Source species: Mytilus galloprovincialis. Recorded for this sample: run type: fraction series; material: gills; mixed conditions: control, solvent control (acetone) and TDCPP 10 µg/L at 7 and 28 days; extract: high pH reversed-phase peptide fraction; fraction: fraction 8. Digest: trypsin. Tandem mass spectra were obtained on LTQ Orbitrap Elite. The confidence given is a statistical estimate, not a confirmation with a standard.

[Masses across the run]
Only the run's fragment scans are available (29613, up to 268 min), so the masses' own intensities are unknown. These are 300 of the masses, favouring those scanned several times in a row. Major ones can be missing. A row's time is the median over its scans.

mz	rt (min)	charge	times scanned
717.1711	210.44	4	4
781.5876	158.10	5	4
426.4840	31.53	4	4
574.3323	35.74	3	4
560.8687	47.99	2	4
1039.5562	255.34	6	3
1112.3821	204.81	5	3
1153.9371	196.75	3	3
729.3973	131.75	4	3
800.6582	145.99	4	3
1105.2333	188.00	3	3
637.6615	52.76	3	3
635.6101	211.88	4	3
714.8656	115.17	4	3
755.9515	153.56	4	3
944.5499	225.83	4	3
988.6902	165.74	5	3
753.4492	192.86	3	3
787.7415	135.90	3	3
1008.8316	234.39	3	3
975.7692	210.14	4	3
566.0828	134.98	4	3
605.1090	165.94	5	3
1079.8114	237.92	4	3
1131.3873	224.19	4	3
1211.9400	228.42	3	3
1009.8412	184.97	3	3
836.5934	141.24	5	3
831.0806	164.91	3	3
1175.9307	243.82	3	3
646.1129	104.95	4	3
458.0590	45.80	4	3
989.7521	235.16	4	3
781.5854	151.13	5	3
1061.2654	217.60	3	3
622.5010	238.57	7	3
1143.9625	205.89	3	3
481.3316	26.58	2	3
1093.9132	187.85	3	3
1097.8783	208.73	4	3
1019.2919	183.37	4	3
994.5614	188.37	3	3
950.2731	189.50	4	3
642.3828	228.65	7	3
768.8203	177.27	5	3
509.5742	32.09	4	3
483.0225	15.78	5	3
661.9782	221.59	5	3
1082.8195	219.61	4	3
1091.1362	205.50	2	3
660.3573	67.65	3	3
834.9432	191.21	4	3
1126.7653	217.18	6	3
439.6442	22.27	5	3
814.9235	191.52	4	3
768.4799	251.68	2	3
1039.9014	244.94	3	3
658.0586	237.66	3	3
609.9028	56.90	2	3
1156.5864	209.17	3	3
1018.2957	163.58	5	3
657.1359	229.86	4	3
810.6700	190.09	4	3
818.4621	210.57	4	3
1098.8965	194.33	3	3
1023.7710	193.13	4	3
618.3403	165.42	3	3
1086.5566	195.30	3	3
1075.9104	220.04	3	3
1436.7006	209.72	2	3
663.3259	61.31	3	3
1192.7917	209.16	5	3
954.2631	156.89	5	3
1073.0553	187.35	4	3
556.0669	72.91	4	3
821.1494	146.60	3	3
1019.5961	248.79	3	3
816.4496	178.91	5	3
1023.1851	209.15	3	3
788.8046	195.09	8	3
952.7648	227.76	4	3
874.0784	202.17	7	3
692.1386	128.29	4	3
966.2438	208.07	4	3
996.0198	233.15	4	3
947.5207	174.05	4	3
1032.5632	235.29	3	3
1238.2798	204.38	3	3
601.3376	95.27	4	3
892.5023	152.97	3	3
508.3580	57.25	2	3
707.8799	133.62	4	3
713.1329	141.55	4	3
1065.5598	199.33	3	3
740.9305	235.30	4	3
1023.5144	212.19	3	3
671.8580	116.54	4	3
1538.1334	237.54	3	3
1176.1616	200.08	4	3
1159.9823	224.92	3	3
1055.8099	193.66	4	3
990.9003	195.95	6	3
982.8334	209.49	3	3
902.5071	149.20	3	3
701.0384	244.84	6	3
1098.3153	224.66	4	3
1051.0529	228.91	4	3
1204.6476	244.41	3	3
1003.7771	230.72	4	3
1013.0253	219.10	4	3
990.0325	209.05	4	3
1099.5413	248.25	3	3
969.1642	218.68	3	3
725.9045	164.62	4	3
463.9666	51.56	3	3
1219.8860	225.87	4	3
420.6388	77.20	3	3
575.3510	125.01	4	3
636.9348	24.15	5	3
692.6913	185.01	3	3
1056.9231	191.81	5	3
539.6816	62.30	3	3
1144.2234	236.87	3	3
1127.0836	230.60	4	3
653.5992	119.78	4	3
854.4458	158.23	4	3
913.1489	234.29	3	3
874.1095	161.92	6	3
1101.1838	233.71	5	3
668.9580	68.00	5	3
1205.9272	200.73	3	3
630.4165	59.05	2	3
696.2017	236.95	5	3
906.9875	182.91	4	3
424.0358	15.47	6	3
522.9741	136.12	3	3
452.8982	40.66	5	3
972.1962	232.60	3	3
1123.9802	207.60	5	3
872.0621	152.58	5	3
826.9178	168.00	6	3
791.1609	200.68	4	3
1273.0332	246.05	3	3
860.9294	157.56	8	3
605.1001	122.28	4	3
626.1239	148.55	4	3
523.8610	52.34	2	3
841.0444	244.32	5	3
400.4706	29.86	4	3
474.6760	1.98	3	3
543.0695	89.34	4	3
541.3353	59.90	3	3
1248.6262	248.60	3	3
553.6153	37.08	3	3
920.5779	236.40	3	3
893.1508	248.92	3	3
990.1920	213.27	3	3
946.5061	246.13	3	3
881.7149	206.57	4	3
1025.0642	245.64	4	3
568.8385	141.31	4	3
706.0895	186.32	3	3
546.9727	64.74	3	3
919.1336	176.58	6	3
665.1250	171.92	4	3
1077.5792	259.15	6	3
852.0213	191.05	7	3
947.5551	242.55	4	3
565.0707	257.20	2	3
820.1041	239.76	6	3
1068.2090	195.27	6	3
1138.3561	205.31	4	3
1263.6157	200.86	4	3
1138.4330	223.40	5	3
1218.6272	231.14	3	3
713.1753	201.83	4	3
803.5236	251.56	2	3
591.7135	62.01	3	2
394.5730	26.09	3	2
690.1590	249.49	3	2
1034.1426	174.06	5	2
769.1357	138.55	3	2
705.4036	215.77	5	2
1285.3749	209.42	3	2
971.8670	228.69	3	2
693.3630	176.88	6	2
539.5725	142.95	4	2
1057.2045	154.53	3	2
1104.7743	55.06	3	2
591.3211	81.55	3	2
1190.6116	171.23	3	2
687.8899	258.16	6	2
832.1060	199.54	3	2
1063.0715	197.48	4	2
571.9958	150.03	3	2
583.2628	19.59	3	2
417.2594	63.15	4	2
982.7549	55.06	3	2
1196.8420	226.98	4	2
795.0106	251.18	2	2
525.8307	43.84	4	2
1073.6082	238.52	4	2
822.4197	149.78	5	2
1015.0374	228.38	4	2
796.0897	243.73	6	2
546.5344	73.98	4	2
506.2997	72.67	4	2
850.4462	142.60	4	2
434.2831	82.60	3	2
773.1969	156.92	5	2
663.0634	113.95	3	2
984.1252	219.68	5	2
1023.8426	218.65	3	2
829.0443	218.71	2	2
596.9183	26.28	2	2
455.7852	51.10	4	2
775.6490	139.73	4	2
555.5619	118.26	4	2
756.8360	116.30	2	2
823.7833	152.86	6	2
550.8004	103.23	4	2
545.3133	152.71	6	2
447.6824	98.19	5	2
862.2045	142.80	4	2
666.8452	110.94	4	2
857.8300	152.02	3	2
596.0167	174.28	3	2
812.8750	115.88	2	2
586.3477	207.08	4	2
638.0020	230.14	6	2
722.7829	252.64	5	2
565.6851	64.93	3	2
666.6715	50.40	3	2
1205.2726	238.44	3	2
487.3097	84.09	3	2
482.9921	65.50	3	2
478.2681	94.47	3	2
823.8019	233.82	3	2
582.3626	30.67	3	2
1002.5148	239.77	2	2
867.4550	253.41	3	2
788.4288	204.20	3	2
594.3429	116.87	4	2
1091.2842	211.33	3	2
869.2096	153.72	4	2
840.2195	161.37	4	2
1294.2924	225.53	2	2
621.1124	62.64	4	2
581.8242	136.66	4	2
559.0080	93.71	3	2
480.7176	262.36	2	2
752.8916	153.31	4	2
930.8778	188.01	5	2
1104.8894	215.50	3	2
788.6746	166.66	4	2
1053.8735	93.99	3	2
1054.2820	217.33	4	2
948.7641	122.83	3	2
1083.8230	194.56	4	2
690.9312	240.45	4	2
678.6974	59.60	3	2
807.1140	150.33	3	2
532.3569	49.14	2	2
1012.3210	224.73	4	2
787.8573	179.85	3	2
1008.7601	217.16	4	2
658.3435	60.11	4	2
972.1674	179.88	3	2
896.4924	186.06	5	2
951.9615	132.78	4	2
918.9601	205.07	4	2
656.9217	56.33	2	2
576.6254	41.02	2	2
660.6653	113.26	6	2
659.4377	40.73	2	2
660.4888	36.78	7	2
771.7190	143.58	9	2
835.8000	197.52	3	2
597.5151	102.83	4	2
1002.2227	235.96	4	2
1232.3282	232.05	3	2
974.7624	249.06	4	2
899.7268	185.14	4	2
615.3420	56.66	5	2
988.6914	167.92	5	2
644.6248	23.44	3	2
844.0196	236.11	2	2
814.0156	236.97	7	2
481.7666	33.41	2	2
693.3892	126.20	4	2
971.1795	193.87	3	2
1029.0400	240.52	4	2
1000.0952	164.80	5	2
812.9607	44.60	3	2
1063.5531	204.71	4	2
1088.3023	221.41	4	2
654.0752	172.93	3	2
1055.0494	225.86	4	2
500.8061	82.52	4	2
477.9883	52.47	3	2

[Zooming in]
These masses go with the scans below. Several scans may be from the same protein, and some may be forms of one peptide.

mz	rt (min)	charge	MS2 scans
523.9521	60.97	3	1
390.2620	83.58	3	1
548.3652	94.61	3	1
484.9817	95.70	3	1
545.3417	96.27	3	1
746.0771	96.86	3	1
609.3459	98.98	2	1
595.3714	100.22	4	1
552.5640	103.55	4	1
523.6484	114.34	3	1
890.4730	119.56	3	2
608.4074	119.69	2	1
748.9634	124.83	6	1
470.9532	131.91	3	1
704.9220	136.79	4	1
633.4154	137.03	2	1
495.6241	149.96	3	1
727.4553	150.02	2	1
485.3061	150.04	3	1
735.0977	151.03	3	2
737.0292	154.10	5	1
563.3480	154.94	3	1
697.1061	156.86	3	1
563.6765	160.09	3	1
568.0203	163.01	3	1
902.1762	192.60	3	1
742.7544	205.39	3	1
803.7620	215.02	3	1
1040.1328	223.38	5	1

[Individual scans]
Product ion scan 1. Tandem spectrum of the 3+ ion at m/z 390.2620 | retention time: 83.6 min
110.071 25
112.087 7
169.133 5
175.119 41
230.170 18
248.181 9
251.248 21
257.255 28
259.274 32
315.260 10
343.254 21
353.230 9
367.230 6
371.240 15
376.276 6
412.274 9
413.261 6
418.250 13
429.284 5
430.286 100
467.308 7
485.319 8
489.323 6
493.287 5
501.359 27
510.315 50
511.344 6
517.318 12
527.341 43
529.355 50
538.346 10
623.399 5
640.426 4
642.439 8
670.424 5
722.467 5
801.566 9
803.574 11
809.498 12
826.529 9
Fragment ions: 175.12: y_1, 527.34: y_4, 640.43: y_5, 826.53: y_7, 343.25: b_1, 430.29: b_2, 529.36: b_3, 642.44: b_4, 413.26: y_3-NH3, 510.32: y_4-NH3, 623.40: y_5-NH3, 722.47: y_6-NH3, 809.50: y_7-NH3, 412.27: b_2-H2O, 511.34: b_3-H2O, 489.32: b_7-NH3 2+, 315.26: a_1, 501.36: a_3, 353.23: int(PVR), 112.09: R-NH3 immonium, 230.17: cleaved tag
Candidate: [+229.1629]-LSVIPVRR
Certainty: 99%
Protein: Small ribosomal subunit protein uS5 (MGAL_10B072750, A0A8B6HN22)

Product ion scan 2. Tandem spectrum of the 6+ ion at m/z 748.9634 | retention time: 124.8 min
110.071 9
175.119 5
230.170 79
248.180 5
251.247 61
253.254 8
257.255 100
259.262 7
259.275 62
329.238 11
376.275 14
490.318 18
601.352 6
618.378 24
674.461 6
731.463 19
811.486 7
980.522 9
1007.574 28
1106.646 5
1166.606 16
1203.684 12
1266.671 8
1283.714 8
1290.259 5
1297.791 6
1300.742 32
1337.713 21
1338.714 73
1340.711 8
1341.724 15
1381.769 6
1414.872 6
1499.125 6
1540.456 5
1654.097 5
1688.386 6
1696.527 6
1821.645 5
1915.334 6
Fragment ions: 376.28: y_1, 490.32: y_2, 618.38: y_3, 731.46: y_4, 1007.57: y_6, 1106.65: y_7, 1203.68: y_8, 1300.74: y_9, 674.46: b_2, 1297.79: b_9, 601.35: y_3-NH3, 1283.71: y_9-NH3, 811.49: int(PVAADK[+229.1629]), 230.17: cleaved tag
Candidate: [+229.1629]-SK[+229.1629]PTGPVTAVK[+229.1629]PVAK[+229.1629]PVAADK[+229.1629]PPVFELQNK[+229.1629]
Certainty: 90%
Protein: Adenylyl cyclase-associated protein (MGAL_10B040903, A0A8B6D2D4)

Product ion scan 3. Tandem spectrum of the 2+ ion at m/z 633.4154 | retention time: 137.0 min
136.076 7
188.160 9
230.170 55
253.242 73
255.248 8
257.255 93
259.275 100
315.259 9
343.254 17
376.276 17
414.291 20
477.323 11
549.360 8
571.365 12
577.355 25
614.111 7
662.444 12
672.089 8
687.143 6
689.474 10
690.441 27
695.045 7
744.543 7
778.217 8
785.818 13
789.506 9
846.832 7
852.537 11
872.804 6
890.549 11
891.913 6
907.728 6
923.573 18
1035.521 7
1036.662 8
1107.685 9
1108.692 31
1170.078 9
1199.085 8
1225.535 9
Fragment ions: 376.28: y_1, 477.32: y_2, 689.47: y_4, 852.54: y_5, 923.57: y_6, 343.25: b_1, 414.29: b_2, 577.36: b_3, 690.44: b_4, 789.51: b_5, 890.55: b_6, 315.26: a_1, 549.36: a_3, 662.44: a_4, 136.08: Y immonium, 230.17: cleaved tag
Candidate: [+229.1629]-LAYLVTK[+229.1629]
Certainty: 99%
Protein: TROVE domain-containing protein (MGAL_10B073181, A0A8B6H686)

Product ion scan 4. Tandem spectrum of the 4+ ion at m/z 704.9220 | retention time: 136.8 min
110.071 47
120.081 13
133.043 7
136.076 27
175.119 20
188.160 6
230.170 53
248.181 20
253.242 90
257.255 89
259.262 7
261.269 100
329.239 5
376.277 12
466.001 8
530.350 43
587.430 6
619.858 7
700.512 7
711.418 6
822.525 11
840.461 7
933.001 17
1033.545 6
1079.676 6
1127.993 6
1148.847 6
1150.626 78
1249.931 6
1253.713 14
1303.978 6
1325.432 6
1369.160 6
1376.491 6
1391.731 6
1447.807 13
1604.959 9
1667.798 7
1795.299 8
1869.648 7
Fragment ions: 175.12: y_1, 711.42: y_5, 840.46: y_6, 1150.63: y_9, 587.43: b_1, 700.51: b_2, 120.08: F immonium, 136.08: Y immonium, 230.17: cleaved tag
Candidate: [+229.1629]-K[+229.1629]LPSQEAPK[+229.1629]PNVELFYLR
Certainty: 90%
Protein: Gelsolin-like domain-containing protein (MGAL_10B082177, A0A8B6C999)

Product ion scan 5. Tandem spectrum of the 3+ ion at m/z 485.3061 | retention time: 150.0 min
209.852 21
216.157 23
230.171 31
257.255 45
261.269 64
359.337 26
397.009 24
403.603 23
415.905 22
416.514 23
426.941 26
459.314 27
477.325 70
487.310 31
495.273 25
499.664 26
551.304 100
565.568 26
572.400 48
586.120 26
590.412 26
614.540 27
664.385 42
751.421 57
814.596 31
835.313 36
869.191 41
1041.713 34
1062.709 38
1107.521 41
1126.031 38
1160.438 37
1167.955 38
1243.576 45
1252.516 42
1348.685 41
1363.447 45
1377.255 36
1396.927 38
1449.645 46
Fragment ions: 477.33: y_2, 590.41: y_3, 551.30: b_3, 664.39: b_4, 751.42: b_5, 459.31: y_2-H2O, 572.40: y_3-H2O, 230.17: cleaved tag
Candidate: [+229.1629]-GYTLSLLTK[+229.1629]
Certainty: 99%
Protein: Plastin-3 (MGAL_10B016256, A0A8B6C763)

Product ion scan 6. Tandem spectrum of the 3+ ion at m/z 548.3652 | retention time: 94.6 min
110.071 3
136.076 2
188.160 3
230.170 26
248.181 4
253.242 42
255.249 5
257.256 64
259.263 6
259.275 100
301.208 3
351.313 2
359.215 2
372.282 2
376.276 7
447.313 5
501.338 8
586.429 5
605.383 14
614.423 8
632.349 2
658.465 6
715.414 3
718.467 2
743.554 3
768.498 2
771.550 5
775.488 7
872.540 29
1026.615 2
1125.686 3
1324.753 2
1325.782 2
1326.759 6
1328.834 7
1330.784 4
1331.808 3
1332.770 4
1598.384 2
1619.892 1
Fragment ions: 376.28: y_1, 447.31: y_2, 605.38: y_4, 718.47: y_5, 775.49: y_6, 872.54: y_7, 301.21: b_1, 658.47: b_2, 771.55: b_3, 743.55: a_3, 230.17: cleaved tag
Candidate: [+229.1629]-AK[+229.1629]IPGIGTAK[+229.1629]
Certainty: 99%
Protein: CS domain-containing protein (MGAL_10B004793, A0A8B6DIV7)

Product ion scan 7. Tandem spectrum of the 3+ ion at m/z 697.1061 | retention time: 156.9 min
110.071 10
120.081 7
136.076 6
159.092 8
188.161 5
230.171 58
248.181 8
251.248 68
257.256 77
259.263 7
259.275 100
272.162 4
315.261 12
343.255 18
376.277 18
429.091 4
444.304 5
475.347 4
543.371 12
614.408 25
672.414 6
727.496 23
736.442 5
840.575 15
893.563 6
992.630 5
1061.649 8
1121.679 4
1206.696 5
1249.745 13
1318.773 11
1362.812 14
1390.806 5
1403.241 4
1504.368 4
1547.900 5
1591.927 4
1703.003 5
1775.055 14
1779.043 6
Fragment ions: 376.28: y_1, 893.56: y_3, 992.63: y_4, 1121.68: y_5, 1249.75: y_6, 1362.81: y_7, 343.26: b_1, 444.30: b_2, 543.37: b_3, 614.41: b_4, 727.50: b_5, 840.58: b_6, 315.26: a_1, 272.16: int(TVA), 230.17: cleaved tag
Candidate: [+229.1629]-LTVALLQEVC[+57.0215]K[+229.1629]K[+229.1629]
Certainty: 99%
Protein: DNA helicase (MGAL_10B081820, A0A8B6G8E2)

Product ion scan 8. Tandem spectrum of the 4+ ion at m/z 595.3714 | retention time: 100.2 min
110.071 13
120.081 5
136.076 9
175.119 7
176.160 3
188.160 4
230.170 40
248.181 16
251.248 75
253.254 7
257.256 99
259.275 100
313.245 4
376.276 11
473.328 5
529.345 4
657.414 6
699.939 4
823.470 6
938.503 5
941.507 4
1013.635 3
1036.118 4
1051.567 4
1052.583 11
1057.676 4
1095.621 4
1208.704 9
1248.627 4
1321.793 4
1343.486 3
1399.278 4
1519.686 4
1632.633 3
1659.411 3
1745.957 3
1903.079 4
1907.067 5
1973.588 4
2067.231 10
Fragment ions: 376.28: y_1, 1095.62: y_5, 1208.70: y_6, 1321.79: y_7, 1057.68: b_6, 529.35: b_6 2+, 699.94: b_9 2+, 823.47: b_11 2+, 230.17: cleaved tag
Candidate: [+229.1629]-GK[+229.1629]VNSIILDSC[+57.0215]K[+229.1629]K[+229.1629]
Certainty: 90%
Protein: Adenylyl cyclase-associated protein (MGAL_10B040903, A0A8B6D2D4)

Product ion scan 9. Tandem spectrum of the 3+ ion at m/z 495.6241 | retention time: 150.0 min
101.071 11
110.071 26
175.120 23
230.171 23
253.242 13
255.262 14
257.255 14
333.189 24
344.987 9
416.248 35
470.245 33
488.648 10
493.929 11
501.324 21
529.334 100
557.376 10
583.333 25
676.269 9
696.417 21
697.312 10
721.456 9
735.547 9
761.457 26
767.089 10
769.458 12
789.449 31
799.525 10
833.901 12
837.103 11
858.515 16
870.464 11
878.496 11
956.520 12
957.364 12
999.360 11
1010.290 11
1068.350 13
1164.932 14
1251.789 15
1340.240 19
Fragment ions: 175.12: y_1, 333.19: y_3, 470.25: y_4, 583.33: y_5, 696.42: y_6, 956.52: y_8, 416.25: b_1, 529.33: b_2, 789.45: b_4, 761.46: a_4, 110.07: H immonium, 230.17: cleaved tag
Candidate: [+229.1629]-WLPYLLHSAR
Certainty: 99%
Protein: Uncharacterized protein (MGAL_10B078779, A0A8B6C7E0)

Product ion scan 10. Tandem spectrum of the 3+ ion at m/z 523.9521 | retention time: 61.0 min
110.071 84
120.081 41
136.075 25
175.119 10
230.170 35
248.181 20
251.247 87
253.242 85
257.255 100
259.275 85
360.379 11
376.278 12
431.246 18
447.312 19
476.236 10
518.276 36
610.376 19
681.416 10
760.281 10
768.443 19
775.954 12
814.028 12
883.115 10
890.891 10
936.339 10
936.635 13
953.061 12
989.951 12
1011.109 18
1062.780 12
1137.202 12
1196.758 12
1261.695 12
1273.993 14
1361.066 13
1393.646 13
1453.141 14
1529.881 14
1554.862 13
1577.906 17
Fragment ions: 376.28: y_1, 447.31: y_2, 610.38: y_3, 681.42: y_4, 768.44: y_5, 431.25: b_2, 518.28: b_3, 110.07: H immonium, 120.08: F immonium, 136.08: Y immonium, 230.17: cleaved tag
Candidate: [+229.1629]-NSSHFSAYAK[+229.1629]
Certainty: 99%
Protein: Malate dehydrogenase, cytoplasmic (MGAL_10B021662, A0A8B6C578)

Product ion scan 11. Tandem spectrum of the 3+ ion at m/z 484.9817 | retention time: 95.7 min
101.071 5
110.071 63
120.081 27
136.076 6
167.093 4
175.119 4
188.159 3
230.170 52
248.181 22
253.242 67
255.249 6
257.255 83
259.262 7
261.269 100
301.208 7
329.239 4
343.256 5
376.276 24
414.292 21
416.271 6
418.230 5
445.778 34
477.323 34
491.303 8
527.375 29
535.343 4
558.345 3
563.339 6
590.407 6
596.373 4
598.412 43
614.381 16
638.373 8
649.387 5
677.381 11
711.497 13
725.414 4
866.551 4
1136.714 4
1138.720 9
Fragment ions: 376.28: y_1, 477.32: y_2, 614.38: y_3, 301.21: b_1, 414.29: b_2, 527.38: b_3, 598.41: b_4, 711.50: b_5, 596.37: y_3-H2O, 725.41: y_4-NH3, 101.07: Q immonium, 110.07: H immonium, 230.17: cleaved tag
Candidate: [+229.1629]-ALLALQHTK[+229.1629]
Certainty: 99%
Protein: Laminin, alpha 3/5 (MGAL_10B077704, A0A8B6G9Q8)

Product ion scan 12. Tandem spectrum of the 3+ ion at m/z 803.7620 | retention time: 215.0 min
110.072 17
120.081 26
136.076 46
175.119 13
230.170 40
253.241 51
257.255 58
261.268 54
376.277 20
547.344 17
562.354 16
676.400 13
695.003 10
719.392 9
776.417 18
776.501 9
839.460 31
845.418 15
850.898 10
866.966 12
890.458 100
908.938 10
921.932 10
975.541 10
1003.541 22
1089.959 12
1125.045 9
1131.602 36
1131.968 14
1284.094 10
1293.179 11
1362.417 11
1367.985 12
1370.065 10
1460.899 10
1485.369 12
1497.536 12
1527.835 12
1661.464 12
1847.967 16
Fragment ions: 376.28: y_1, 562.35: y_2, 676.40: y_3, 839.46: y_4, 547.34: b_3, 719.39: b_5, 776.42: b_6, 890.46: b_7, 1003.54: b_8, 1131.60: b_9, 975.54: a_8, 120.08: F immonium, 136.08: Y immonium, 230.17: cleaved tag
Candidate: [+229.1629]-FGIGDGNLQYYLYNWK[+229.1629]
Certainty: 99%
Protein: glycylpeptide N-tetradecanoyltransferase (MGAL_10B023988, A0A8B6H4W7)

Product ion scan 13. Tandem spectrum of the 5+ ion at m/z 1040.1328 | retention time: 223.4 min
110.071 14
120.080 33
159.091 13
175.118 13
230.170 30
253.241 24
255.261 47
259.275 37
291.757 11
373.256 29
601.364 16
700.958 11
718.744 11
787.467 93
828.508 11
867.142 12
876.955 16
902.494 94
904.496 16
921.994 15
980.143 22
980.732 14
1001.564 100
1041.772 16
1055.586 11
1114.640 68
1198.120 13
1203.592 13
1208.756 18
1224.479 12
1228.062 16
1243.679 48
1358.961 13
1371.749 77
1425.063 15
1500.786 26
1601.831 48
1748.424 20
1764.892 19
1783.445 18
Fragment ions: none made
Candidate: none found

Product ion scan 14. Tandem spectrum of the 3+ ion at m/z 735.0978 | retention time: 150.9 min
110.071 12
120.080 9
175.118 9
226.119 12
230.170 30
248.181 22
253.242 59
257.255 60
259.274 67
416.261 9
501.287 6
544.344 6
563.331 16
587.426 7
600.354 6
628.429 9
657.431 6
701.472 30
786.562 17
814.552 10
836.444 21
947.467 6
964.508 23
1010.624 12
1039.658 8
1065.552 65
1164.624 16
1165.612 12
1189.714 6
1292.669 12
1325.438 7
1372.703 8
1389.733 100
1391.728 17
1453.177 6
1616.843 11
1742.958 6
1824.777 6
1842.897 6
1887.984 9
Fragment ions: 175.12: y_1, 416.26: y_4, 563.33: y_5, 836.44: y_7, 964.51: y_8, 1065.55: y_9, 1164.62: y_10, 1292.67: y_11, 1389.73: y_12, 1616.84: y_14, 587.43: b_1, 701.47: b_2, 814.55: b_3, 1039.66: b_5, 947.47: y_8-NH3, 1372.70: y_12-NH3, 786.56: a_3, 226.12: int(PQ), 120.08: F immonium, 230.17: cleaved tag
Candidate: [+229.1629]-K[+229.1629]NIPQVTQC[+57.0215]IFALGR
Certainty: 99%
Protein: Transgelin (MGAL_10B015749, A0A8B6CXE7)

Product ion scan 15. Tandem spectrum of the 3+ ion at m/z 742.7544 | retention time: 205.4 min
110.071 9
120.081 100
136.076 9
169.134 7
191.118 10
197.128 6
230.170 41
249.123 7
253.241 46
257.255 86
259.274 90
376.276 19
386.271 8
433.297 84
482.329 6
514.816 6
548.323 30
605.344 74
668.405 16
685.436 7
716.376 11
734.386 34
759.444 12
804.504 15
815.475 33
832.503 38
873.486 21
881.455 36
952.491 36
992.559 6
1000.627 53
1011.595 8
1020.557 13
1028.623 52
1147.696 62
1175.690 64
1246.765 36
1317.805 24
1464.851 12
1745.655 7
Fragment ions: 376.28: y_1, 433.30: y_2, 548.32: y_3, 605.34: y_4, 734.39: y_5, 881.46: y_6, 952.49: y_7, 386.27: b_1, 685.44: b_3, 832.50: b_4, 1028.62: b_6, 514.82: b_6 2+, 1175.69: b_7, 716.38: y_5-H2O, 482.33: b_2-NH3, 668.41: b_3-NH3, 815.48: b_4-NH3, 1011.60: b_6-NH3, 804.50: a_4, 1000.63: a_6, 1147.70: a_7, 169.13: int(PV-CO), 197.13: int(PV), 120.08: F immonium, 230.17: cleaved tag
Candidate: [+229.1629]-RIWFPVFVAFEGN[+0.9840]GK[+229.1629]
Certainty: 99%
Protein: Uncharacterized protein (MGAL_10B020783, A0A8B6FSK2)

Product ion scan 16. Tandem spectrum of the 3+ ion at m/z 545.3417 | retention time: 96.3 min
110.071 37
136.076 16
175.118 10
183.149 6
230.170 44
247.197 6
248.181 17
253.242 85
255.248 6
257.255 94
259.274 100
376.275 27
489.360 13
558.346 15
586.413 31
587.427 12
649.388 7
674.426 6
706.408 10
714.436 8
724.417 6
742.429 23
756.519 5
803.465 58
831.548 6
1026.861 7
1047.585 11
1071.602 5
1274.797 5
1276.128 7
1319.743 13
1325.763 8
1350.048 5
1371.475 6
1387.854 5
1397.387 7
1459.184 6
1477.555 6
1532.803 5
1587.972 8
Fragment ions: 376.28: y_1, 489.36: y_2, 649.39: y_3, 706.41: y_4, 803.47: y_5, 1047.59: y_7, 587.43: b_1, 831.55: b_3, 230.17: cleaved tag
Candidate: [+229.1629]-K[+229.1629]LMPGC[+57.0215]IK[+229.1629]
Certainty: 99%
Protein: Transgelin (MGAL_10B015749, A0A8B6CXE7)

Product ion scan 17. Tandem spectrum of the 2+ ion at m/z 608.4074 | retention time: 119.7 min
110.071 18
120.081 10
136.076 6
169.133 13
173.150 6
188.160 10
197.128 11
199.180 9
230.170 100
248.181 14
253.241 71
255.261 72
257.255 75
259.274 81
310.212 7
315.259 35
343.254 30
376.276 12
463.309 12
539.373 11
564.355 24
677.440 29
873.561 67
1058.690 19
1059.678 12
Fragment ions: 376.28: y_1, 463.31: y_2, 564.36: y_3, 677.44: y_4, 873.56: y_6, 343.25: b_1, 539.37: b_3, 315.26: a_1, 310.21: int(PVI), 230.17: cleaved tag
Candidate: [+229.1629]-LPVITSK[+229.1629]
Certainty: 40%
Also possible: [+229.1629]-IPVITSK[+229.1629] (confidence 40%); anything else (confidence 20%)
Leucine and isoleucine cannot be told apart here.
Protein: glycylpeptide N-tetradecanoyltransferase (MGAL_10B023988, A0A8B6H4W7), if the peptide is right

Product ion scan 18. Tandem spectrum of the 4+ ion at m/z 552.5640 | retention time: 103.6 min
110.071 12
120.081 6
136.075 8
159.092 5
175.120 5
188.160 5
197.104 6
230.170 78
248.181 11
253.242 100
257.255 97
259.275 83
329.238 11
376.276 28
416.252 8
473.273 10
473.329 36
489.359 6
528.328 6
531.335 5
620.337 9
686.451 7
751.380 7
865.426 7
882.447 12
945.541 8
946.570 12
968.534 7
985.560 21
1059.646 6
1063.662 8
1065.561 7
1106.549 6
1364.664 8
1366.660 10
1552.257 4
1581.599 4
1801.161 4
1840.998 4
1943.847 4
Fragment ions: 376.28: y_1, 473.33: y_2, 686.45: y_4, 985.56: y_7, 416.25: b_1, 473.27: b_2, 620.34: b_3, 751.38: b_4, 865.43: b_5, 968.53: y_7-NH3, 120.08: F immonium, 159.09: W immonium, 230.17: cleaved tag
Candidate: [+229.1629]-WGFMNK[+229.1629]PSDGRPK[+229.1629]
Certainty: 99%
Protein: NADH dehydrogenase [ubiquinone] flavoprotein 1, mitochondrial (MGAL_10B050832, A0A8B6BFI3)

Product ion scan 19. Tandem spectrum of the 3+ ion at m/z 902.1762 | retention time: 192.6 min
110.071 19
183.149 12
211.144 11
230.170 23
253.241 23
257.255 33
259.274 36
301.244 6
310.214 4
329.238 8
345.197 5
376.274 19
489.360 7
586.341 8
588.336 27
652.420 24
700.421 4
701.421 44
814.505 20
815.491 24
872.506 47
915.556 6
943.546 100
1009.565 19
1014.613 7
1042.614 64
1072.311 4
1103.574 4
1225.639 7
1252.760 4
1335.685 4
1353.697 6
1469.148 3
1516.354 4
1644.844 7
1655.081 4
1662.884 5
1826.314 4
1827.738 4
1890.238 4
Fragment ions: 376.27: y_1, 489.36: y_2, 652.42: y_3, 815.49: y_4, 872.51: y_5, 1009.57: y_6, 1225.64: y_8, 1353.70: y_9, 329.24: b_1, 588.34: b_3, 701.42: b_4, 814.51: b_5, 943.55: b_6, 1042.61: b_7, 1252.76: b_9, 1335.69: y_9-H2O, 301.24: a_1, 915.56: a_6, 1014.61: a_7, 183.15: int(PI-CO), 211.14: int(PI), 310.21: int(VPI), 110.07: H immonium, 230.17: cleaved tag
Candidate: [+229.1629]-VMQLLEVPIVQSEHGYYIK[+229.1629]
Certainty: 99%
Protein: Phenylalanyl-tRNA synthetase beta chain (MGAL_10B012203, A0A8B6DZJ3)

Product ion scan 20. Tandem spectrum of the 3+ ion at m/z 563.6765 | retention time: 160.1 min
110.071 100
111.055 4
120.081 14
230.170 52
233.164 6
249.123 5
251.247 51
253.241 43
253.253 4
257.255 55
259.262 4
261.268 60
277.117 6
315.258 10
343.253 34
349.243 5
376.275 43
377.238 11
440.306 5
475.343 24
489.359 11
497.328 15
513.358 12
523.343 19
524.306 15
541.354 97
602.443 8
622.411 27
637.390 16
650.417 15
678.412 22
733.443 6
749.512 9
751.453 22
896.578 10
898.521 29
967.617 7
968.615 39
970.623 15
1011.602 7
Fragment ions: 376.28: y_1, 475.34: y_2, 622.41: y_3, 751.45: y_4, 898.52: y_5, 1011.60: y_6, 343.25: b_1, 440.31: b_2, 541.35: b_3, 678.41: b_4, 733.44: y_4-H2O, 523.34: b_3-H2O, 315.26: a_1, 513.36: a_3, 650.42: a_4, 249.12: int(FE-CO), 277.12: int(FE), 110.07: H immonium, 120.08: F immonium, 230.17: cleaved tag
Candidate: [+229.1629]-IPTHLFEFVK[+229.1629]
Certainty: 99%
Protein: a variant or close relative of TROVE domain-containing protein (MGAL_10B073181, A0A8B6H686)

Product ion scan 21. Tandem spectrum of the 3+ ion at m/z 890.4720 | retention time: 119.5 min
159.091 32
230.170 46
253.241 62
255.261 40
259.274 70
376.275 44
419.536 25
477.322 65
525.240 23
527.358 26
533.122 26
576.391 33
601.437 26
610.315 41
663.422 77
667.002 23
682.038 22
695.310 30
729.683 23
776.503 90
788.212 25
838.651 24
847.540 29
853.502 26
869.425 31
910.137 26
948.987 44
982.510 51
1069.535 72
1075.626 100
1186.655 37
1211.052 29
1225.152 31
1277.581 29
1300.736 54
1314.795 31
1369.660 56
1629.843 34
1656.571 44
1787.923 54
Fragment ions: 376.28: y_1, 477.32: y_2, 576.39: y_3, 663.42: y_4, 776.50: y_5, 847.54: y_6, 1075.63: y_9, 1300.74: y_11, 610.32: b_3, 869.43: b_6, 982.51: b_7, 1069.54: b_8, 1369.66: b_10, 1186.66: y_10-NH3, 525.24: int(PQGGNA), 159.09: W immonium, 230.17: cleaved tag
Candidate: [+229.1629]-ENHTTGLSWNPQGGNALSVTK[+229.1629]
Certainty: 99%
Protein: Adenylyl cyclase-associated protein (MGAL_10B040903, A0A8B6D2D4)

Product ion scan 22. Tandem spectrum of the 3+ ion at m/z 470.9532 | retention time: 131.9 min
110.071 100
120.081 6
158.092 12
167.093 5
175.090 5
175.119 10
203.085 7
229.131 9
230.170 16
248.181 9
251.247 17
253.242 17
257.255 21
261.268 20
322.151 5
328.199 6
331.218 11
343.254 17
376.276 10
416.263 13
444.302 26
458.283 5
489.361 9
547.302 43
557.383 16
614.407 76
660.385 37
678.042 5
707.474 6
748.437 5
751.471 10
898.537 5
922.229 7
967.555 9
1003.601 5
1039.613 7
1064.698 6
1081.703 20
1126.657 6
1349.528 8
Fragment ions: 175.12: y_1, 416.26: y_4, 547.30: y_5, 660.39: y_6, 967.56: y_9, 331.22: b_1, 444.30: b_2, 557.38: b_3, 614.41: b_4, 751.47: b_5, 158.09: y_1-NH3, 229.13: y_2-NH3, 328.20: y_3-NH3, 175.09: int(MA-CO), 203.09: int(MA), 110.07: H immonium, 230.17: cleaved tag
Candidate: [+229.1629]-TLLGHLMAVAR
Certainty: 99%
Protein: Laminin, alpha 3/5 (MGAL_10B077704, A0A8B6G9Q8)

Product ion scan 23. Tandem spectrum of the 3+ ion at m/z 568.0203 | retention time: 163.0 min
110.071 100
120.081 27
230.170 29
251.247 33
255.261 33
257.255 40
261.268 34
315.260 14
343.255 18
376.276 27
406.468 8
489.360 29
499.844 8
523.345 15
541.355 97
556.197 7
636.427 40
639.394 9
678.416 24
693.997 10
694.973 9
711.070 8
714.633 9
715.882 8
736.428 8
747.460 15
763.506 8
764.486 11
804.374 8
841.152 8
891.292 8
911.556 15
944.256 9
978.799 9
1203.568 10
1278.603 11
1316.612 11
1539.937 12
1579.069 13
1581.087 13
Fragment ions: 376.28: y_1, 489.36: y_2, 636.43: y_3, 764.49: y_4, 911.56: y_5, 343.26: b_1, 541.36: b_3, 678.42: b_4, 747.46: y_4-NH3, 523.35: b_3-H2O, 315.26: a_1, 110.07: H immonium, 120.08: F immonium, 230.17: cleaved tag
Candidate: [+229.1629]-IPTHLFQFIK[+229.1629]
Certainty: 95%
Protein: TROVE domain-containing protein (MGAL_10B073181, A0A8B6H686)

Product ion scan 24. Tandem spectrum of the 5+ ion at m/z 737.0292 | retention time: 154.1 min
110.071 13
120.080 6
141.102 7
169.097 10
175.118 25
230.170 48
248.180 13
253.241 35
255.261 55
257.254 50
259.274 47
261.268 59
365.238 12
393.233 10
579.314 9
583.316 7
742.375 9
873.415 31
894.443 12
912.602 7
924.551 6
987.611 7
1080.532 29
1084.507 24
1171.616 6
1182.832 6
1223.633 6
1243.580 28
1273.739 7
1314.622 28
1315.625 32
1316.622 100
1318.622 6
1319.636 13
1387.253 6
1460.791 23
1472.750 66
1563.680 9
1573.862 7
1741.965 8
Fragment ions: none made
Candidate: not identified

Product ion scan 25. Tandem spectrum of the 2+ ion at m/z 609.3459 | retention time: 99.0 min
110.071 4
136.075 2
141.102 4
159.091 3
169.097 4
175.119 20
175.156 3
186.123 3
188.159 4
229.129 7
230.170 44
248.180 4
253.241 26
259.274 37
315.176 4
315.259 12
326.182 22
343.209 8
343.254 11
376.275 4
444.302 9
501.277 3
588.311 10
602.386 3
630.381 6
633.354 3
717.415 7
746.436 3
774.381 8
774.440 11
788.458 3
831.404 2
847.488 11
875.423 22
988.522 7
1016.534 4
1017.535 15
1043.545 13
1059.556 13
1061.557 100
Fragment ions: 175.12: y_1, 343.21: y_3, 501.28: y_5, 588.31: y_6, 774.38: y_7, 343.25: b_1, 444.30: b_2, 630.38: b_3, 717.42: b_4, 774.44: b_5, 229.13: y_2-NH3, 326.18: y_3-NH3, 315.26: a_1, 602.39: a_3, 746.44: a_5, 159.09: W immonium, 230.17: cleaved tag
Candidate: [+229.1629]-LTWSGTPAR
Certainty: 99%
Protein: Neuronal alpha-2 acetylcholine receptor subunit (AM593_02449, A0A3R5Q3C2)

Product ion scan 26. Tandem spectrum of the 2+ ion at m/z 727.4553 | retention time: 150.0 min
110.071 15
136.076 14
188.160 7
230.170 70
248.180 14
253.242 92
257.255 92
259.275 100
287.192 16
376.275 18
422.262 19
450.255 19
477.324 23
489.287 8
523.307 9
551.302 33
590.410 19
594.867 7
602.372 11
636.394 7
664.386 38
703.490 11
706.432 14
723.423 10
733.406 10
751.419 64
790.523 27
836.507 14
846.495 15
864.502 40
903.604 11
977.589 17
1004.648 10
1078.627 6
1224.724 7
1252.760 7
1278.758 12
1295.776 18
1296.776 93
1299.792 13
The same neutral mass as scan 5, in a different charge state and at about the same time. Shared peaks include that scan's b_3, b_4, b_5, y_2 and y_3.
Fragment ions: 376.28: y_1, 477.32: y_2, 590.41: y_3, 703.49: y_4, 790.52: y_5, 903.60: y_6, 1004.65: y_7, 287.19: b_1, 450.26: b_2, 551.30: b_3, 664.39: b_4, 751.42: b_5, 864.50: b_6, 977.59: b_7, 1078.63: b_8, 733.41: b_5-H2O, 846.50: b_6-H2O, 422.26: a_2, 523.31: a_3, 636.39: a_4, 723.42: a_5, 836.51: a_6, 136.08: Y immonium, 230.17: cleaved tag
Candidate: [+229.1629]-GYTLSLLTK[+229.1629]
Certainty: 99%
Protein: Plastin-3 (MGAL_10B016256, A0A8B6C763)

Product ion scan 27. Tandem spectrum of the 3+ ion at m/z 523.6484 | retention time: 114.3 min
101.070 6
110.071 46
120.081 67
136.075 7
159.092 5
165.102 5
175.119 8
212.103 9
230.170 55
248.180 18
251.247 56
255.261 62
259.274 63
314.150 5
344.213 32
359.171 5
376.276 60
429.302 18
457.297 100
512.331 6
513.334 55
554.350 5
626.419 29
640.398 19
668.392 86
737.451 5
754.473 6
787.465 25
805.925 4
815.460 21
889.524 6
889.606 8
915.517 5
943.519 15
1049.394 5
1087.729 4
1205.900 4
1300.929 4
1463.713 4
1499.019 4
Fragment ions: 376.28: y_1, 513.33: y_2, 626.42: y_3, 754.47: y_4, 344.21: b_1, 457.30: b_2, 554.35: b_3, 668.39: b_4, 815.46: b_5, 943.52: b_6, 737.45: y_4-NH3, 429.30: a_2, 640.40: a_4, 787.47: a_5, 212.10: int(PN), 359.17: int(PNF), 101.07: Q immonium, 110.07: H immonium, 120.08: F immonium, 230.17: cleaved tag
Candidate: [+229.1629]-NLPNFQLHK[+229.1629]
Certainty: 99%
Protein: Malate dehydrogenase, cytoplasmic (MGAL_10B021662, A0A8B6C578)

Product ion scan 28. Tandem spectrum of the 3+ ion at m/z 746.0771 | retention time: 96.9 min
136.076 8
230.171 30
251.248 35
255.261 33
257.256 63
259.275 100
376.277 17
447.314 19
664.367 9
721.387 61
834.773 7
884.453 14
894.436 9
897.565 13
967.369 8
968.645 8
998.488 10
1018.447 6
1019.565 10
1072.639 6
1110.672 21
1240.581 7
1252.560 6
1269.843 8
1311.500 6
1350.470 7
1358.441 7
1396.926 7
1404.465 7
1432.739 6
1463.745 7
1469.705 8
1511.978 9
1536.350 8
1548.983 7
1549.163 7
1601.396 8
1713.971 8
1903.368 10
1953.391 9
Fragment ions: 376.28: y_1, 447.31: y_2, 664.37: y_4, 721.39: y_5, 884.45: y_6, 998.49: y_7, 1240.58: y_9, 897.57: b_3, 1110.67: b_5, 136.08: Y immonium, 230.17: cleaved tag
Candidate: [+229.1629]-K[+229.1629]FYVNQNYGGC[+57.0215]AK[+229.1629]
Certainty: 99%
Protein: a variant or close relative of Uncharacterized protein (MGAL_10B020783, A0A8B6FSK2)

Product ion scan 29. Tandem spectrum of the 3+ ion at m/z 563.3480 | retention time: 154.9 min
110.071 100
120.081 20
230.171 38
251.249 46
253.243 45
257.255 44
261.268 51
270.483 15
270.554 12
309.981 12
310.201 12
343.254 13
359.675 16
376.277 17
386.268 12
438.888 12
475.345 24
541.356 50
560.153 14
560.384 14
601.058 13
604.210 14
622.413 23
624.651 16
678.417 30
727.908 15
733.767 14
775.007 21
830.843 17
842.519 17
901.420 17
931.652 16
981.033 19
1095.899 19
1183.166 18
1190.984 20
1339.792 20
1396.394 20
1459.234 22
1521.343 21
Fragment ions: 376.28: y_1, 475.35: y_2, 622.41: y_3, 343.25: b_1, 541.36: b_3, 678.42: b_4, 110.07: H immonium, 120.08: F immonium, 230.17: cleaved tag
Candidate: [+229.1629]-IPTHLFQFVK[+229.1629]
Certainty: 80%
Also possible: anything else (confidence 20%)
Protein: a variant or close relative of TROVE domain-containing protein (MGAL_10B073181, A0A8B6H686), if the peptide is right

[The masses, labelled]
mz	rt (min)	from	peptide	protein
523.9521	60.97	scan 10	[+229.1629]-NSSHFSAYAK[+229.1629]	Malate dehydrogenase, cytoplasmic (A0A8B6C578)
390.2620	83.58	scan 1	[+229.1629]-LSVIPVRR	Small ribosomal subunit protein uS5 (A0A8B6HN22)
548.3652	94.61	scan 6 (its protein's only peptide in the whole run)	[+229.1629]-AK[+229.1629]IPGIGTAK[+229.1629]	CS domain-containing protein (A0A8B6DIV7) (rests on one peptide)
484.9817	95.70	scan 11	[+229.1629]-ALLALQHTK[+229.1629]	Laminin, alpha 3/5 (A0A8B6G9Q8)
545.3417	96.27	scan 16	[+229.1629]-K[+229.1629]LMPGC[+57.0215]IK[+229.1629]	Transgelin (A0A8B6CXE7)
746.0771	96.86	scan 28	[+229.1629]-K[+229.1629]FYVNQNYGGC[+57.0215]AK[+229.1629]	a variant or close relative of Uncharacterized protein (A0A8B6FSK2)
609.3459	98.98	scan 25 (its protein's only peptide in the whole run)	[+229.1629]-LTWSGTPAR	Neuronal alpha-2 acetylcholine receptor subunit (A0A3R5Q3C2) (rests on one peptide)
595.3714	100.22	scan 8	[+229.1629]-GK[+229.1629]VNSIILDSC[+57.0215]K[+229.1629]K[+229.1629]	Adenylyl cyclase-associated protein (A0A8B6D2D4)
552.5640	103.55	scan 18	[+229.1629]-WGFMNK[+229.1629]PSDGRPK[+229.1629]	NADH dehydrogenase [ubiquinone] flavoprotein 1, mitochondrial (A0A8B6BFI3)
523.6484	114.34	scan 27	[+229.1629]-NLPNFQLHK[+229.1629]	Malate dehydrogenase, cytoplasmic (A0A8B6C578)
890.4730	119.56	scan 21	[+229.1629]-ENHTTGLSWNPQGGNALSVTK[+229.1629]	Adenylyl cyclase-associated protein (A0A8B6D2D4)
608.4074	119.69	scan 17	[+229.1629]-LPVITSK[+229.1629] (only a guess)	glycylpeptide N-tetradecanoyltransferase (A0A8B6H4W7), if the peptide is right
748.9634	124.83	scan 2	[+229.1629]-SK[+229.1629]PTGPVTAVK[+229.1629]PVAK[+229.1629]PVAADK[+229.1629]PPVFELQNK[+229.1629]	Adenylyl cyclase-associated protein (A0A8B6D2D4)
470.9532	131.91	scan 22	[+229.1629]-TLLGHLMAVAR	Laminin, alpha 3/5 (A0A8B6G9Q8)
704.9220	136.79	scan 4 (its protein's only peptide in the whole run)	[+229.1629]-K[+229.1629]LPSQEAPK[+229.1629]PNVELFYLR	Gelsolin-like domain-containing protein (A0A8B6C999) (rests on one peptide)
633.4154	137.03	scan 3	[+229.1629]-LAYLVTK[+229.1629]	TROVE domain-containing protein (A0A8B6H686)
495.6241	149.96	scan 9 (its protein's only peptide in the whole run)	[+229.1629]-WLPYLLHSAR	Uncharacterized protein (A0A8B6C7E0) (rests on one peptide)
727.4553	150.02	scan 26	[+229.1629]-GYTLSLLTK[+229.1629]	Plastin-3 (A0A8B6C763)
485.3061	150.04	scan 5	[+229.1629]-GYTLSLLTK[+229.1629]	Plastin-3 (A0A8B6C763)
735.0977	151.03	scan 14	[+229.1629]-K[+229.1629]NIPQVTQC[+57.0215]IFALGR	Transgelin (A0A8B6CXE7)
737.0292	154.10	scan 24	unknown	-
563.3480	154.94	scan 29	[+229.1629]-IPTHLFQFVK[+229.1629] (uncertain)	a variant or close relative of TROVE domain-containing protein (A0A8B6H686), if the peptide is right
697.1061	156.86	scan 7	[+229.1629]-LTVALLQEVC[+57.0215]K[+229.1629]K[+229.1629]	DNA helicase (A0A8B6G8E2)
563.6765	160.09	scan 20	[+229.1629]-IPTHLFEFVK[+229.1629]	a variant or close relative of TROVE domain-containing protein (A0A8B6H686)
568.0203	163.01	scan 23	[+229.1629]-IPTHLFQFIK[+229.1629]	TROVE domain-containing protein (A0A8B6H686)
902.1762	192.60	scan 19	[+229.1629]-VMQLLEVPIVQSEHGYYIK[+229.1629]	Phenylalanyl-tRNA synthetase beta chain (A0A8B6DZJ3)
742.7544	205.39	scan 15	[+229.1629]-RIWFPVFVAFEGN[+0.9840]GK[+229.1629]	Uncharacterized protein (A0A8B6FSK2)
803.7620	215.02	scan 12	[+229.1629]-FGIGDGNLQYYLYNWK[+229.1629]	glycylpeptide N-tetradecanoyltransferase (A0A8B6H4W7)
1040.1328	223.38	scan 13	unknown	-

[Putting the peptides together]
- Scans 2, 8 and 21: 3 peptides of Adenylyl cyclase-associated protein (MGAL_10B040903, A0A8B6D2D4). These scans cover residues 102-122, 212-241 and 279-291 of its 388 residues.
- Scans 3, 20 and 23: 3 peptides of TROVE domain-containing protein (MGAL_10B073181, A0A8B6H686) or of its close relatives. Scan 29 may belong here too.
- Scans 10 and 27: 2 peptides of Malate dehydrogenase, cytoplasmic (MGAL_10B021662, A0A8B6C578). These scans cover residues 28-36 and 232-241 of its 529 residues.
- Scans 11 and 22: 2 peptides of Laminin, alpha 3/5 (MGAL_10B077704, A0A8B6G9Q8). These scans cover residues 257-267 and 2386-2394 of its 3651 residues.
- Scans 14 and 16: 2 peptides of Transgelin (MGAL_10B015749, A0A8B6CXE7). These scans cover residues 47-54 and 96-110 of its 172 residues.
- Scans 15 and 28: 2 peptides of Uncharacterized protein (MGAL_10B020783, A0A8B6FSK2) or of its close relatives.